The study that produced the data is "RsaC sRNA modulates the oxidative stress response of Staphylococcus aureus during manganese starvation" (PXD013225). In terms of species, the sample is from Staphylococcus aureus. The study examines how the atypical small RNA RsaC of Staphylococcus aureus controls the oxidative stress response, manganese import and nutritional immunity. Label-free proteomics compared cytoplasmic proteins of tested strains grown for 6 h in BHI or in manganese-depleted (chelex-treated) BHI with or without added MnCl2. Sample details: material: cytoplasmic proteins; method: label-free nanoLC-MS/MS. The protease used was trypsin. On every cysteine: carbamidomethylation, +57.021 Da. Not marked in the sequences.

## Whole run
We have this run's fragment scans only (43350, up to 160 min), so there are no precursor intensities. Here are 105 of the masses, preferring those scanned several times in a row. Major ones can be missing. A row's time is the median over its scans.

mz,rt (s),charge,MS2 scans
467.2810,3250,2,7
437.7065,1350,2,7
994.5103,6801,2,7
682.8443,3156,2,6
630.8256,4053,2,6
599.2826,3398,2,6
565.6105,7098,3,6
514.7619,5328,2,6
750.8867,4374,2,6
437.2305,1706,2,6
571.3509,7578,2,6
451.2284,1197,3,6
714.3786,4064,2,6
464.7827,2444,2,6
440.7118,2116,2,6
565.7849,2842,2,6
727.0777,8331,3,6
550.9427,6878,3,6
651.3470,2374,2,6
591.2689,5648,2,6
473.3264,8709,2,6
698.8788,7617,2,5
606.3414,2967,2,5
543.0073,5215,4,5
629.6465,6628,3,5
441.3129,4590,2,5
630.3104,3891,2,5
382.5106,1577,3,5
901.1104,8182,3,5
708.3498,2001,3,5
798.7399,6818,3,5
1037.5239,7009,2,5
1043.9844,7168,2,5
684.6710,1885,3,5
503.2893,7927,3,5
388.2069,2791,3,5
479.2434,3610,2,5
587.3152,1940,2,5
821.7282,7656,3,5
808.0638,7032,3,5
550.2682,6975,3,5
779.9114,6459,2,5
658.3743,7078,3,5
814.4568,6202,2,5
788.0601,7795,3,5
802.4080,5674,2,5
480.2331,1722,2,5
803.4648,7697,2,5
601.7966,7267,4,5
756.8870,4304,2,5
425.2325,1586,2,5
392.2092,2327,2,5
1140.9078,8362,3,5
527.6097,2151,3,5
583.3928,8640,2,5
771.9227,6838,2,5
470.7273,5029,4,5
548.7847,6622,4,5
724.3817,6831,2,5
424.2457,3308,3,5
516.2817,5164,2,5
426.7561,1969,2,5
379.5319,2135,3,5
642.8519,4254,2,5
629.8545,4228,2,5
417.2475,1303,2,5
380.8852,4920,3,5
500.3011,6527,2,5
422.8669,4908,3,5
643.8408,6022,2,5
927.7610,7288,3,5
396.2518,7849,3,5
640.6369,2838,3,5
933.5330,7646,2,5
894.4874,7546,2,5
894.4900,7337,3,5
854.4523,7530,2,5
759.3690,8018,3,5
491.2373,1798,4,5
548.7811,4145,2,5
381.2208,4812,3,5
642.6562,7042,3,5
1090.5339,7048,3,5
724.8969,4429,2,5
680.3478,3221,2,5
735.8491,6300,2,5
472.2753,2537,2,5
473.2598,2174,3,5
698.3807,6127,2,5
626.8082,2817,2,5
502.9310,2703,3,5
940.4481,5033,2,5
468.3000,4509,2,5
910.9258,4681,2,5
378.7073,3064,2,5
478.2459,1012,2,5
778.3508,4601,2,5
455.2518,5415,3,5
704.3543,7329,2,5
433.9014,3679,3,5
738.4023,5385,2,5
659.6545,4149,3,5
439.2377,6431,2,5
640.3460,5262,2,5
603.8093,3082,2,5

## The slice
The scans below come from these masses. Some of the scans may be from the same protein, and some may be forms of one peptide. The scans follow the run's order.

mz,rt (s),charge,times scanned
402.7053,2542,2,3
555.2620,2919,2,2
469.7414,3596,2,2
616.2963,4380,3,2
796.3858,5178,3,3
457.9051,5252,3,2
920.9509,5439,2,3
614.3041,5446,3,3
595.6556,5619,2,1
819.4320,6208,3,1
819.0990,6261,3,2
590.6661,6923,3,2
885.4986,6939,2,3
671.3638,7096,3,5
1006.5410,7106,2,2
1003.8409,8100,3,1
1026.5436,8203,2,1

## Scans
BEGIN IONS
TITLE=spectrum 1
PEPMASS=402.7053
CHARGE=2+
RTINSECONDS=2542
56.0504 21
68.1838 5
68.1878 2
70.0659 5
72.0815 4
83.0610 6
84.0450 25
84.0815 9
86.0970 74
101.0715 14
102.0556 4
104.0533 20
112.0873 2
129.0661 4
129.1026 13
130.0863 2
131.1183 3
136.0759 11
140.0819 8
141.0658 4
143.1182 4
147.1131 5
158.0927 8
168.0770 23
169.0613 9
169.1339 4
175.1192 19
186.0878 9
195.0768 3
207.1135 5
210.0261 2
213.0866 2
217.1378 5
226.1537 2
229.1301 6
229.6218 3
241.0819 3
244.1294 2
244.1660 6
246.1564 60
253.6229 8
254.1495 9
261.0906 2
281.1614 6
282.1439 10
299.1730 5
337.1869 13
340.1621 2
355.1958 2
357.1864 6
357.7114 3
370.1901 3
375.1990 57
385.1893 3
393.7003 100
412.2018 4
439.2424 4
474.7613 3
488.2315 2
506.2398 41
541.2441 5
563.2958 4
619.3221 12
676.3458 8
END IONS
Interpretation: QGLMEAR [high, 99%]
Source protein: Glucosamine-6-phosphate deaminase (CV021_04655, A0A0D1IYN8)
Fragment annotation: y1 (175.12), y2 (246.16), y3 (375.20), y4 (506.24), y4++ (253.62), y5 (619.32), y6 (676.35), b2 (186.09), b3 (299.17), y2-NH3 (229.13), y3-H2O (357.19), y4-H2O (488.23), b2-H2O (168.08), b2-NH3 (169.06), b3-H2O (281.16), b3-NH3 (282.14), b4-H2O (412.20), b5-H2O (541.24), a1 (101.07), a2 (158.09), precursor-H2O++ (393.70), internal ME (261.09), imm(E-H2O) (84.05), imm(L/I) (86.10), imm(E) (102.06), imm(M) (104.05), imm(R-NH3) (112.09)

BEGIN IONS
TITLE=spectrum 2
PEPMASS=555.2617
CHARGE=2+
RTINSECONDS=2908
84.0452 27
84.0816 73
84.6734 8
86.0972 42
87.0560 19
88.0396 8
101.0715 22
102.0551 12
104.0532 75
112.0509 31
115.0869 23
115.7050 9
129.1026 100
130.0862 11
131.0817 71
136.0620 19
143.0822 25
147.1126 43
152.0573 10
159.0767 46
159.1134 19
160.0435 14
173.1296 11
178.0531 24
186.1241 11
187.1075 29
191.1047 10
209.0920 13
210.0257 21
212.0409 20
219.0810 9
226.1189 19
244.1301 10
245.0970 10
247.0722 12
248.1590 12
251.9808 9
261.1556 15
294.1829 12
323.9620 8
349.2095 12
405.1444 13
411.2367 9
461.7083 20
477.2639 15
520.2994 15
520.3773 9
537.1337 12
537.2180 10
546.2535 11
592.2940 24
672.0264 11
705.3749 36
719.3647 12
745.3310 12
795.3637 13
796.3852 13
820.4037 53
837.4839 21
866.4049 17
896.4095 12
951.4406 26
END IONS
Interpretation: SAMDIDQTTK [high, 99%]
Source protein: Chaperone protein ClpB (clpB, Q99VB5)
Fragment annotation: y1 (147.11), y2 (248.16), y3 (349.21), y4 (477.26), y5 (592.29), y6 (705.37), y7 (820.40), y8 (951.44), b2 (159.08), b4 (405.14), y1-H2O (129.10), y1-NH3 (130.09), a2 (131.08), precursor-H2O++ (546.25), imm(Q-NH3) (84.05), imm(K-NH3) (84.08), imm(L/I) (86.10), imm(D) (88.04), imm(Q) (101.07), imm(M) (104.05)

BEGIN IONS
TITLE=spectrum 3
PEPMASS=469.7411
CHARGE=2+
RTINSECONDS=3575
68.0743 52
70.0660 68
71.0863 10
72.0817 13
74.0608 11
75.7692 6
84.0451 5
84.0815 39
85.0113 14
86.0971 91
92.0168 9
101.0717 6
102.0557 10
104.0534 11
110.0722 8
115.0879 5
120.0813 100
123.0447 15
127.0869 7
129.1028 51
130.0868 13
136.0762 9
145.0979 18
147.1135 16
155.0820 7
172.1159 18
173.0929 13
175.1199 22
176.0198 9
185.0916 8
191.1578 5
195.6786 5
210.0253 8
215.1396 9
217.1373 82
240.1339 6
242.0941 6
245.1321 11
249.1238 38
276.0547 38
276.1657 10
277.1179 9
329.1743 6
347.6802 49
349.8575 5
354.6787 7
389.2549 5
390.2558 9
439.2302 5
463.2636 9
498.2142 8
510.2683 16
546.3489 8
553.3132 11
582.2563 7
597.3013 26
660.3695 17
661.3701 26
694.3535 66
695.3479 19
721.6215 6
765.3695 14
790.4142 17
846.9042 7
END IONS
Interpretation: MIPSAYTR [high, 99%]
Source protein: Gluconate permease (EQ90_03315, A0A2C9TPI8)
Fragment annotation: y1 (175.12), y2 (276.17), y3 (439.23), y4 (510.27), y5 (597.30), y6 (694.35), y6++ (347.68), b2 (245.13), y7-NH3 (790.41), a2 (217.14), imm(P) (70.07), imm(T) (74.06), imm(L/I) (86.10), imm(M) (104.05), imm(Y) (136.08)

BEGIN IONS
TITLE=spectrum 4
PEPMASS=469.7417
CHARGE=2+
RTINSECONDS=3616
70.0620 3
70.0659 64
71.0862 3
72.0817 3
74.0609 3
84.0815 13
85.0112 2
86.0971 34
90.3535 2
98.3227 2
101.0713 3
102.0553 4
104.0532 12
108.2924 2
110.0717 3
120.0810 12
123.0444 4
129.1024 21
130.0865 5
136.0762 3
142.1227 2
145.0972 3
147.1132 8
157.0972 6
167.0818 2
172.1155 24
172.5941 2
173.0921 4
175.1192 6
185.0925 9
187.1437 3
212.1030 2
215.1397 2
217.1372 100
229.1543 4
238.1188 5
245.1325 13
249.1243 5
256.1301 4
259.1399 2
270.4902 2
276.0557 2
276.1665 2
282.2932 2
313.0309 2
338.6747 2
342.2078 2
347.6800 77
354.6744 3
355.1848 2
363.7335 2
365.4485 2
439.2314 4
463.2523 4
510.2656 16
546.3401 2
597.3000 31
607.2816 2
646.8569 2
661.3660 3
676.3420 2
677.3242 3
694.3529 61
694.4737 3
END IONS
The same precursor as scan 3. Recurring here: scan 3's b2, y1, y2, y3, y4, y5, y6 and y6++.
Interpretation: MIPSAYTR [high, 99%]
Source protein: Gluconate permease (EQ90_03315, A0A2C9TPI8)
Fragment annotation: y1 (175.12), y2 (276.17), y3 (439.23), y4 (510.27), y5 (597.30), y6 (694.35), y6++ (347.68), b2 (245.13), y2-NH3 (259.14), y6-H2O (676.34), y6-NH3 (677.32), y6-H2O++ (338.67), a2 (217.14), internal PS-CO (157.10), internal PS-H2O (167.08), internal PS (185.09), internal PSA-H2O (238.12), internal PSA (256.13), imm(P) (70.07), imm(T) (74.06), imm(L/I) (86.10), imm(M) (104.05), imm(Y) (136.08)

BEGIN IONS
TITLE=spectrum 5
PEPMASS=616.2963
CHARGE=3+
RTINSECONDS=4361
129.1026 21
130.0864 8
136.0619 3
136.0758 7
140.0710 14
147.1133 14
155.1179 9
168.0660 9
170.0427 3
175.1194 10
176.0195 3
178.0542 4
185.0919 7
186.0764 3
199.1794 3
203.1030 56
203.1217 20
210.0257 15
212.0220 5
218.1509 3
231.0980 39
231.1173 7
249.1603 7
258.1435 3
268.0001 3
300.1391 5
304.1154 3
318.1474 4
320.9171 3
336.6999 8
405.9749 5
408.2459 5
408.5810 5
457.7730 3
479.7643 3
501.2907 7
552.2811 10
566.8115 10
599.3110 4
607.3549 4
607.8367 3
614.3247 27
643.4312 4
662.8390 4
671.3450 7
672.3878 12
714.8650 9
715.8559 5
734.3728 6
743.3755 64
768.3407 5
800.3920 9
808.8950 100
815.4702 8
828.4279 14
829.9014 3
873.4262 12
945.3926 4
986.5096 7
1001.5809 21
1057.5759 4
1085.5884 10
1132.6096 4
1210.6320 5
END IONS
Interpretation: TEMGSNPTELDQVNRR [high, 99%]
Source protein: Chaperone protein ClpB (clpB, Q99VB5)
Fragment annotation: y1 (175.12), y5 (672.39), y5++ (336.70), y10++ (614.32), y11++ (671.35), y12++ (714.87), y13++ (743.38), y14++ (808.90), b2 (231.10), y11-NH3++ (662.84), y13-H2O++ (734.37), a2 (203.10)

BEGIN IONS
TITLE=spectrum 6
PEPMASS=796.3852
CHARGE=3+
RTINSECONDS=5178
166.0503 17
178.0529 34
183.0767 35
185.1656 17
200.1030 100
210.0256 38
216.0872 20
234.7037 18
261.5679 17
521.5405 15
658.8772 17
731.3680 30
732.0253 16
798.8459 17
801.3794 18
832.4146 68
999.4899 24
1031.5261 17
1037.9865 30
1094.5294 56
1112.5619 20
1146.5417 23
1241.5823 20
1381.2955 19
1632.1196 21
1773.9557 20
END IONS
Interpretation: AQLDESRQALEDAQTNNNLEK [fairly high, 90%]
Source protein: Chaperone protein ClpB (clpB, Q99VB5)
Fragment annotation: y6 (731.37), y7 (832.41), y10 (1146.54), y18++ (1037.99), y19++ (1094.53), b2 (200.10), b9 (999.49), b10 (1112.56), b2-NH3 (183.08)

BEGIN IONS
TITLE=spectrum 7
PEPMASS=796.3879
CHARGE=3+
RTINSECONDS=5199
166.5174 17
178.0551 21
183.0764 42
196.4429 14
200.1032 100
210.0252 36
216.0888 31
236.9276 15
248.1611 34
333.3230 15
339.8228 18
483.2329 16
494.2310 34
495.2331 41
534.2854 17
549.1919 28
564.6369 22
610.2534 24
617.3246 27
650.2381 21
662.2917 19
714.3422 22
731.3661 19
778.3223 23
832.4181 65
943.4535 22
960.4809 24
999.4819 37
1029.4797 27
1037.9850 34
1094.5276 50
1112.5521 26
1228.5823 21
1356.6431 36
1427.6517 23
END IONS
The same precursor as scan 6 and at about the same time. The peaks in common include that scan's b2, b9, b10, y6, y7, y18++ and y19++.
Interpretation: AQLDESRQALEDAQTNNNLEK [fairly high, 90%]
Source protein: Chaperone protein ClpB (clpB, Q99VB5)
Fragment annotation: y5 (617.32), y6 (731.37), y7 (832.42), y8 (960.48), y18++ (1037.99), y19++ (1094.53), b2 (200.10), b9 (999.48), b10 (1112.55), b12 (1356.64), b13 (1427.65), b13++ (714.34), y8-NH3 (943.45), y18-NH3++ (1029.48), b2-NH3 (183.08)

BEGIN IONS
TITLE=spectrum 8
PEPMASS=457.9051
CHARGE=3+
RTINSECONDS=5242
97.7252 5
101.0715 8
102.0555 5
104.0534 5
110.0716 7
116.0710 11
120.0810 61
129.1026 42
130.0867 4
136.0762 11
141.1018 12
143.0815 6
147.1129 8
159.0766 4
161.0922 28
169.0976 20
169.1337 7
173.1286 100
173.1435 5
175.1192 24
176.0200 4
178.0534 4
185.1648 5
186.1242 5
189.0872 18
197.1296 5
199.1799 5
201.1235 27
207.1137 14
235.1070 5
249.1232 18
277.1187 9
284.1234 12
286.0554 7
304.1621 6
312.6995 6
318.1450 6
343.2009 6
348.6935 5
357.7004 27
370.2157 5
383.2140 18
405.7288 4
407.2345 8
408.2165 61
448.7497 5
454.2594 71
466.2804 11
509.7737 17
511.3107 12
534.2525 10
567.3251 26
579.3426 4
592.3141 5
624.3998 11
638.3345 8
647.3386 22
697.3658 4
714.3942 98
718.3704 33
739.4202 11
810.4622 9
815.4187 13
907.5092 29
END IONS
Interpretation: TSFEPADLKAHR [high, 99%]
Source protein: Glucosamine-6-phosphate deaminase (CV021_04655, A0A0D1IYN8)
Fragment annotation: y1 (175.12), y3 (383.21), y4 (511.31), y5 (624.40), y5++ (312.70), y6 (739.42), y6++ (370.22), y7 (810.46), y7++ (405.73), y8 (907.51), y8++ (454.26), y10++ (592.31), b2 (189.09), y9-H2O++ (509.77), b3-H2O (318.15), a2 (161.09), internal PAD (284.12), imm(E) (102.06), imm(H) (110.07), imm(F) (120.08)

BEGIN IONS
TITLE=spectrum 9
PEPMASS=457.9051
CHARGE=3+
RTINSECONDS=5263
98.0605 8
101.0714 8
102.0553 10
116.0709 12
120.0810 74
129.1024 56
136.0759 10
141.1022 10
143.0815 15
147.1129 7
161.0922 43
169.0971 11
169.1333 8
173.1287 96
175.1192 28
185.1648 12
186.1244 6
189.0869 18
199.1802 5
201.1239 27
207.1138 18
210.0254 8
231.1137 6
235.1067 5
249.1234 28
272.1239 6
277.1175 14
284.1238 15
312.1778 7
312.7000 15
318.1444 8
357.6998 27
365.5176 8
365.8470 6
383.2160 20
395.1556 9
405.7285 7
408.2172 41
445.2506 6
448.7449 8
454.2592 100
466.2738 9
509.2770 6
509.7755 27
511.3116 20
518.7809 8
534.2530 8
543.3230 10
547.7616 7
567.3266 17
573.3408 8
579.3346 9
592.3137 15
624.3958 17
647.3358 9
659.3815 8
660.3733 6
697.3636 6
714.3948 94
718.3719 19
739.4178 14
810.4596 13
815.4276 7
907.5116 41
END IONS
Same precursor as scan 8 and at about the same time. Shared peaks include scan 8's y5, y5++, y6, y7, y7++, y8, y8++ and y10++.
Interpretation: TSFEPADLKAHR [high, 99%]
Source protein: Glucosamine-6-phosphate deaminase (CV021_04655, A0A0D1IYN8)
Fragment annotation: y1 (175.12), y2 (312.18), y3 (383.22), y4 (511.31), y5 (624.40), y5++ (312.70), y6 (739.42), y7 (810.46), y7++ (405.73), y8 (907.51), y8++ (454.26), y9++ (518.78), y10++ (592.31), b2 (189.09), y8-H2O++ (445.25), y9-H2O++ (509.78), b3-H2O (318.14), a2 (161.09), internal PAD (284.12), imm(E) (102.06), imm(F) (120.08)

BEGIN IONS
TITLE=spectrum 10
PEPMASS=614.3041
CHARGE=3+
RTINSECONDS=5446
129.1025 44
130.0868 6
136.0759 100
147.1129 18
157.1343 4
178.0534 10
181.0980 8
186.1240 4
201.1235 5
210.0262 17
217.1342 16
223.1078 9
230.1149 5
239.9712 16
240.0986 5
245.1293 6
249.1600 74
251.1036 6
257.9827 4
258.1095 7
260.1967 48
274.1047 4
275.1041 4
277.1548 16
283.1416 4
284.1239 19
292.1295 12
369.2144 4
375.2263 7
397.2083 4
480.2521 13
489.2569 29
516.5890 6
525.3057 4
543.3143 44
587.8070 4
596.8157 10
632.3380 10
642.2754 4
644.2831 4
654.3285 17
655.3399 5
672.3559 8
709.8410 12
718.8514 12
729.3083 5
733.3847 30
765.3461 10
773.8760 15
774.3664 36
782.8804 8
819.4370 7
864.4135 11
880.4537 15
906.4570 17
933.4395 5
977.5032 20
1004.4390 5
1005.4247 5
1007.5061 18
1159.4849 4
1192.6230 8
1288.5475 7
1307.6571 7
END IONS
Interpretation: LYQEN[Deamidated]GKTSFEPADLK [high, 99%]
Source protein: Glucosamine-6-phosphate deaminase (CV021_04655, A0A0D1IYN8)
Fragment annotation: y1 (147.11), y2 (260.20), y3 (375.23), y5 (543.31), y6 (672.36), y8 (906.46), y9 (1007.51), y11 (1192.62), y11++ (596.82), y12 (1307.66), y12++ (654.33), y13++ (718.85), y14++ (782.88), y15++ (864.41), b2 (277.15), y1-H2O (129.10), y1-NH3 (130.09), y5-H2O (525.31), y11-H2O++ (587.81), y13-H2O++ (709.84), y14-H2O++ (773.88), y14-NH3++ (774.37), a2 (249.16), internal GK (186.12), internal QE-CO (230.11), internal QE-H2O (240.10), internal QE (258.11), internal PAD (284.12), internal YQ (292.13), internal PADL (397.21), imm(Y) (136.08)

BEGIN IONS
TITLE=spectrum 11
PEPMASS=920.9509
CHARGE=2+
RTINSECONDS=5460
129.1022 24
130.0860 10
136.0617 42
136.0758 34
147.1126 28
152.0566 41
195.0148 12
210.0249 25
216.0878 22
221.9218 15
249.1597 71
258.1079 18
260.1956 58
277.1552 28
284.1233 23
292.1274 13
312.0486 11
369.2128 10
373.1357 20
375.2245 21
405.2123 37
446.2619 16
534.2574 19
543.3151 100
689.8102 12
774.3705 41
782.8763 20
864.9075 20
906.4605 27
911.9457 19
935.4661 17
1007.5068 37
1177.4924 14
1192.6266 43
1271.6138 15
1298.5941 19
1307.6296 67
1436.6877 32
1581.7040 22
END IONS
Same neutral mass as scan 10, at another charge and at about the same time. Recurring here: that scan's y2, y3, y5, y8, y9, y11, y12 and y14++.
Interpretation: LYQEN[Deamidated]GKTSFEPADLK [high, 99%]
Source protein: Glucosamine-6-phosphate deaminase (CV021_04655, A0A0D1IYN8)
Fragment annotation: y1 (147.11), y2 (260.20), y3 (375.22), y4 (446.26), y5 (543.32), y8 (906.46), y9 (1007.51), y11 (1192.63), y12 (1307.63), y13 (1436.69), y14++ (782.88), b2 (277.16), b3 (405.21), b4 (534.26), b11 (1298.59), b14 (1581.70), y1-H2O (129.10), y1-NH3 (130.09), y14-NH3++ (774.37), b12-NH3++ (689.81), a2 (249.16), precursor-H2O++ (911.95), internal QE (258.11), internal PAD (284.12), internal YQ (292.13), internal QEN[Deamidated] (373.14), imm(Y) (136.08)

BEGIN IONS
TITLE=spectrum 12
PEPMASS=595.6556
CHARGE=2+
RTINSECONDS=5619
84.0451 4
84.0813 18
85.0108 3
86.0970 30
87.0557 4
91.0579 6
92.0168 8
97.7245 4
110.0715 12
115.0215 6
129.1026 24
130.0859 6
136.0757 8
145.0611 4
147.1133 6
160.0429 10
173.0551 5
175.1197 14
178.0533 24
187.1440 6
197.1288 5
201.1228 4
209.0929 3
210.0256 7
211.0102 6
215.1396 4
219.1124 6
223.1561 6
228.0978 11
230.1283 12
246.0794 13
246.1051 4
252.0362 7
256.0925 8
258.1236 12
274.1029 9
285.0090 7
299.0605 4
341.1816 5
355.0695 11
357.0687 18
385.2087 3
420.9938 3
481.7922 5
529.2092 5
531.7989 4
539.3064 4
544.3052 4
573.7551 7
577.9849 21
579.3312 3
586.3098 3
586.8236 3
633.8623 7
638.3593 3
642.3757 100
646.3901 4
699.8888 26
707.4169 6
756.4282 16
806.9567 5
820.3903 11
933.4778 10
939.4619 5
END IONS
Interpretation: unidentified

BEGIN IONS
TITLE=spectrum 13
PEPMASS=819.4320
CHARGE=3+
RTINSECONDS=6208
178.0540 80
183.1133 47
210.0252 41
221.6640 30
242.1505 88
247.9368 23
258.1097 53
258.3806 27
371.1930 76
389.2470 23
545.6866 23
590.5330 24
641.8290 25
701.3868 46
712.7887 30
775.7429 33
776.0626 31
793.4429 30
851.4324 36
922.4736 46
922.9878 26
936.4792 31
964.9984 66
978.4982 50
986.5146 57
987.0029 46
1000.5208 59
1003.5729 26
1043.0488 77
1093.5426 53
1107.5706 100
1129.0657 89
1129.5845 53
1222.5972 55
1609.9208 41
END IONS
Interpretation: LQELQEELANEKEKQAALQSR isolated at M+1 [fairly high, 90%]
Source protein: Chaperone protein ClpB (clpB, Q99VB5)
Fragment annotation: y12++ (701.39), y14++ (793.44), y16++ (922.47), y17++ (986.51), y18++ (1043.05), y19++ (1107.57), b2 (242.15), b3 (371.19)

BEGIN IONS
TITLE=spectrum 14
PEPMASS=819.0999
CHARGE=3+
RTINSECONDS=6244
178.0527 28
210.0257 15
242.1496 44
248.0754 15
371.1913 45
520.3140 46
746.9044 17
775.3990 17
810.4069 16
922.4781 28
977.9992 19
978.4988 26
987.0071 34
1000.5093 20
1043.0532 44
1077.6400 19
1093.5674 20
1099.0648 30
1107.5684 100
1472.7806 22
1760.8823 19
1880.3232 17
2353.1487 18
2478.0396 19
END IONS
Interpretation: LQELQEELANEKEKQAALQSR [low, 60%]
Source protein: Chaperone protein ClpB (clpB, Q99VB5), if the peptide is right
Fragment annotation: y13 (1472.78), y16++ (922.48), y18++ (1043.05), y19++ (1107.57), b2 (242.15), b3 (371.19), y17-NH3++ (978.00), y19-NH3++ (1099.06), y17-NH3++ 13C (978.50)

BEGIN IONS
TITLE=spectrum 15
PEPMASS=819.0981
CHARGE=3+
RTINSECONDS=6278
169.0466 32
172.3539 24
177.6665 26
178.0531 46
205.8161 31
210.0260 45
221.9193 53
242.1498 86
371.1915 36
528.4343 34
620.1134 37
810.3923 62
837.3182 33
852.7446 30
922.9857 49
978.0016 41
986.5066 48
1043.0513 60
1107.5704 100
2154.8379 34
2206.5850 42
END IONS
Interpretation: LQELQEELANEKEKQAALQSR [low, 60%]
Source protein: Chaperone protein ClpB (clpB, Q99VB5), if the peptide is right
Fragment annotation: y17++ (986.51), y18++ (1043.05), y19++ (1107.57), b2 (242.15), b3 (371.19), y17-NH3++ (978.00)

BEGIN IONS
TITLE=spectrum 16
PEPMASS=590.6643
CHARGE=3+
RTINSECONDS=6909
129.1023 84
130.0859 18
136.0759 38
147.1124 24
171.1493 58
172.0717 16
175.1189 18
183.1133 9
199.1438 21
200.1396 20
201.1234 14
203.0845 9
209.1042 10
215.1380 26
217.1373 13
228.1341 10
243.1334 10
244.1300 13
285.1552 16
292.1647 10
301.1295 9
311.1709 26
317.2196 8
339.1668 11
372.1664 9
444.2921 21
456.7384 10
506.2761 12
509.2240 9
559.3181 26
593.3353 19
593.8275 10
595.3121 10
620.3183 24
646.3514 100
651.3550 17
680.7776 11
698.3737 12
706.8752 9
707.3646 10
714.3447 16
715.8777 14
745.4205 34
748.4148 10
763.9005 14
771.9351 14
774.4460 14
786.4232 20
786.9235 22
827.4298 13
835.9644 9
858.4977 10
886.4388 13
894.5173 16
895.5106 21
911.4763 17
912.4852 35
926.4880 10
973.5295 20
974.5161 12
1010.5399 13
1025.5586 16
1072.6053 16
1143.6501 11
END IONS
Interpretation: VVGQDKAVDLVSDAVVR [high, 99%]
Source protein: Chaperone protein ClpB (clpB, Q99VB5)
Fragment annotation: y1 (175.12), y4 (444.29), y5 (559.32), y6 (646.35), y7 (745.42), y8 (858.50), y9 (973.53), y10 (1072.61), y11 (1143.65), y15++ (786.42), y16++ (835.96), b2 (199.14), b7 (698.37), b9 (912.49), b9++ (456.74), b10 (1025.56), y16-NH3++ (827.43), a2 (171.15), internal VGQ (285.16), y15++ 13C (786.92)

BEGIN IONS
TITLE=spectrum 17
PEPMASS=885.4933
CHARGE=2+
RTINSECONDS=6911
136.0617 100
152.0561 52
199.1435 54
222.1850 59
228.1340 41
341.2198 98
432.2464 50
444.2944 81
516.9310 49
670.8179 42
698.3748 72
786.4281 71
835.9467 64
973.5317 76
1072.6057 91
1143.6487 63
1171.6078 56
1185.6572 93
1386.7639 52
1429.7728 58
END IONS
Same neutral mass as scan 16, at another charge and at about the same time. The peaks in common include scan 16's b2, b7, y4, y9, y10, y11, y15++ and y16++.
Interpretation: VVGQDKAVDLVSDAVVR [fairly high, 90%]
Source protein: Chaperone protein ClpB (clpB, Q99VB5)
Fragment annotation: y4 (444.29), y9 (973.53), y10 (1072.61), y11 (1143.65), y13 (1386.76), y15++ (786.43), y16++ (835.95), b2 (199.14), b7 (698.37)

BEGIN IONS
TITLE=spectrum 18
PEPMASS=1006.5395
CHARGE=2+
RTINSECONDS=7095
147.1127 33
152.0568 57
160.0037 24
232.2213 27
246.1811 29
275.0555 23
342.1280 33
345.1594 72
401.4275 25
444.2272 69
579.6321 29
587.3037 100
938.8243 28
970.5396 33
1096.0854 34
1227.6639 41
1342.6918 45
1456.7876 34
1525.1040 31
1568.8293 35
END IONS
Interpretation: MVNVILDKEAAAGLPEDVK [fairly high, 90%]
Source protein: Glucosamine-6-phosphate deaminase (CV021_04655, A0A0D1IYN8)
Fragment annotation: y1 (147.11), y2 (246.18), y5 (587.30), y12 (1227.66), y13 (1342.69), b3 (345.16), b4 (444.23), internal PED (342.13)

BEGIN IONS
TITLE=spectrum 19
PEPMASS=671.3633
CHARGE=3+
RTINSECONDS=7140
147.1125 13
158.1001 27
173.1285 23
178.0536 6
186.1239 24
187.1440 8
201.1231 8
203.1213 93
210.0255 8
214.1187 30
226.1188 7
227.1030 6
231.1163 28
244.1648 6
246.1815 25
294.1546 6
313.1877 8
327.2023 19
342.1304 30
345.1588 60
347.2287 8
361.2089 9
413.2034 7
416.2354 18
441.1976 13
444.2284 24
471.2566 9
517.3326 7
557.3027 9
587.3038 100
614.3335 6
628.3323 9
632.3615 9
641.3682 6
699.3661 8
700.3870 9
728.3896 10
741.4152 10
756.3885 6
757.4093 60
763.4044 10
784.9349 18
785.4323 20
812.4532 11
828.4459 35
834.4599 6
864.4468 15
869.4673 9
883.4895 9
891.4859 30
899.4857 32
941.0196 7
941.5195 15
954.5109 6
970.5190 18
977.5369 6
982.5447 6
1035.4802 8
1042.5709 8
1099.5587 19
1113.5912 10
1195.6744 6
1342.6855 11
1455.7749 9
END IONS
Same neutral mass as scan 18, at another charge. Recurring here: that scan's b3, b4, y1, y2, y5 and y13.
Interpretation: MVNVILDKEAAAGLPEDVK [high, 99%]
Source protein: Glucosamine-6-phosphate deaminase (CV021_04655, A0A0D1IYN8)
Fragment annotation: y1 (147.11), y2 (246.18), y3 (361.21), y5 (587.30), y5++ (294.15), y6 (700.39), y7 (757.41), y8 (828.45), y9 (899.49), y10 (970.52), y11 (1099.56), y12++ (614.33), y13 (1342.69), y14 (1455.77), y14++ (728.39), y15++ (784.93), y16++ (834.46), y17++ (891.49), y18++ (941.02), b2 (231.12), b3 (345.16), b4 (444.23), b7 (785.43), b9 (1042.57), b10 (1113.59), b12++ (628.33), a2 (203.12), a4 (416.24), internal VN-CO (186.12), internal VN (214.12), internal PE (227.10), internal VNV (313.19), internal NVI (327.20), internal PED (342.13), internal PEDV (441.20)

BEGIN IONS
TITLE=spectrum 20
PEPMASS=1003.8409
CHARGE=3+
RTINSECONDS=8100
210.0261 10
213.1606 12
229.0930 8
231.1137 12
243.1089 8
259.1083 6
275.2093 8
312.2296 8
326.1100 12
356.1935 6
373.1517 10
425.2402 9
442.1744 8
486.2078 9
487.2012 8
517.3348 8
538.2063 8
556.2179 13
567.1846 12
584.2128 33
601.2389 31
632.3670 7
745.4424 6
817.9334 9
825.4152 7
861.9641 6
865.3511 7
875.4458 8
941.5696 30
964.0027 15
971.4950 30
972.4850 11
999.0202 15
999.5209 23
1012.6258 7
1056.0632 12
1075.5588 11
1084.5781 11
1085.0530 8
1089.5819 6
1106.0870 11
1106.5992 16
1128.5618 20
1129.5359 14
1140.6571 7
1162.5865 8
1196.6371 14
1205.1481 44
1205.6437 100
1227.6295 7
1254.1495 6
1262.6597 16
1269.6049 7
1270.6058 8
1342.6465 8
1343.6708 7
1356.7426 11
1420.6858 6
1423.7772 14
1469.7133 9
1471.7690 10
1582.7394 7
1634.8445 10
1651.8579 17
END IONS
Interpretation: [Gln->pyro-Glu]-QFNNNPTTIAGFHLDTDQAPVLDELKK [high, 99%]
Source protein: Glucosamine-6-phosphate deaminase (CV021_04655, A0A0D1IYN8)
Fragment annotation: y2 (275.21), y4 (517.33), y5 (632.37), y6 (745.44), y8 (941.57), y10 (1140.66), y12 (1356.74), y13 (1471.77), y18++ (999.02), y20++ (1106.09), y22++ (1205.15), b2 (259.11), b3 (373.15), b4 (487.20), b5 (601.24), y22-NH3++ (1196.64), b5-NH3 (584.21), b12-H2O (1270.61), a2 (231.11), internal PVLD (425.24), y18++ 13C (999.52), y22++ 13C (1205.64)

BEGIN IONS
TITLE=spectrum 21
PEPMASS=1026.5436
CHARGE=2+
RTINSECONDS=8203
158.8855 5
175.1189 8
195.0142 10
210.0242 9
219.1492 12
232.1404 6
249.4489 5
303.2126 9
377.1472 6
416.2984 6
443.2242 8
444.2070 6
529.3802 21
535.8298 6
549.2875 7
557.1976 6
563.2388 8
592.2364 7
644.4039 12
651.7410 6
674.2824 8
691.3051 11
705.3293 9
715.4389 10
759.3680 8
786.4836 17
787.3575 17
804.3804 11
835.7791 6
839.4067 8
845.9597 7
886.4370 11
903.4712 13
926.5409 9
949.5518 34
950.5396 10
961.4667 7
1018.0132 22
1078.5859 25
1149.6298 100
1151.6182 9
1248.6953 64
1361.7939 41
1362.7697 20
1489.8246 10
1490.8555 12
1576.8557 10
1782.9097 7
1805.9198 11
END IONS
Interpretation: VFDNSQLVAEYAADIIRK [high, 99%]
Source protein: Glucosamine-6-phosphate deaminase (CV021_04655, A0A0D1IYN8)
Fragment annotation: y2 (303.21), y3 (416.30), y4 (529.38), y5 (644.40), y6 (715.44), y7 (786.48), y8 (949.55), y9 (1078.59), y10 (1149.63), y11 (1248.70), y12 (1361.79), y13 (1489.82), y14 (1576.86), y15++ (845.96), y16 (1805.92), b5 (563.24), b6 (691.31), b7 (804.38), b8 (903.47), b6-NH3 (674.28), b7-NH3 (787.36), b8-NH3 (886.44), a2 (219.15), precursor-NH3++ (1018.01), internal FDN (377.15), internal NSQL (443.22)

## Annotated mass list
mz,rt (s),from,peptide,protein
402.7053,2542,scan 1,QGLMEAR,Glucosamine-6-phosphate deaminase (A0A0D1IYN8)
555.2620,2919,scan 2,SAMDIDQTTK,clpB
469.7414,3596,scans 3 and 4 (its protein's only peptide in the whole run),MIPSAYTR,Gluconate permease (A0A2C9TPI8) (rests on one peptide)
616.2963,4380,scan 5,TEMGSNPTELDQVNRR,clpB
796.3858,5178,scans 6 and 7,AQLDESRQALEDAQTNNNLEK,clpB
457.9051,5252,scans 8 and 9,TSFEPADLKAHR,Glucosamine-6-phosphate deaminase (A0A0D1IYN8)
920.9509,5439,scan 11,LYQEN[Deamidated]GKTSFEPADLK,Glucosamine-6-phosphate deaminase (A0A0D1IYN8)
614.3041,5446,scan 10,LYQEN[Deamidated]GKTSFEPADLK,Glucosamine-6-phosphate deaminase (A0A0D1IYN8)
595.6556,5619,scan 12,unlabelled,-
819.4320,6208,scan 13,LQELQEELANEKEKQAALQSR isolated at M+1,clpB
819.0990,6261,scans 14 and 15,LQELQEELANEKEKQAALQSR (uncertain),"clpB, if the peptide is right"
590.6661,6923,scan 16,VVGQDKAVDLVSDAVVR,clpB
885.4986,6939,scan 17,VVGQDKAVDLVSDAVVR,clpB
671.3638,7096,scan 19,MVNVILDKEAAAGLPEDVK,Glucosamine-6-phosphate deaminase (A0A0D1IYN8)
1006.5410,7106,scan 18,MVNVILDKEAAAGLPEDVK,Glucosamine-6-phosphate deaminase (A0A0D1IYN8)
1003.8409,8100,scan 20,[Gln->pyro-Glu]-QFNNNPTTIAGFHLDTDQAPVLDELKK,Glucosamine-6-phosphate deaminase (A0A0D1IYN8)
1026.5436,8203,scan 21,VFDNSQLVAEYAADIIRK,Glucosamine-6-phosphate deaminase (A0A0D1IYN8)

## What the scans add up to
- Scans 1, 8, 9, 10, 11, 18, 19, 20 and 21: 6 peptides of Glucosamine-6-phosphate deaminase (CV021_04655, A0A0D1IYN8). These scans cover residues 7-51, 130-136 and 154-191 of its 199 residues.
- Scans 2, 5, 6, 7, 13, 16 and 17: 5 peptides of Chaperone protein ClpB (clpB, Q99VB5). These scans cover residues 116-125, 402-417, 440-460, 476-496 and 574-590 of its 869 residues. Scans 14 and 15 may belong here too.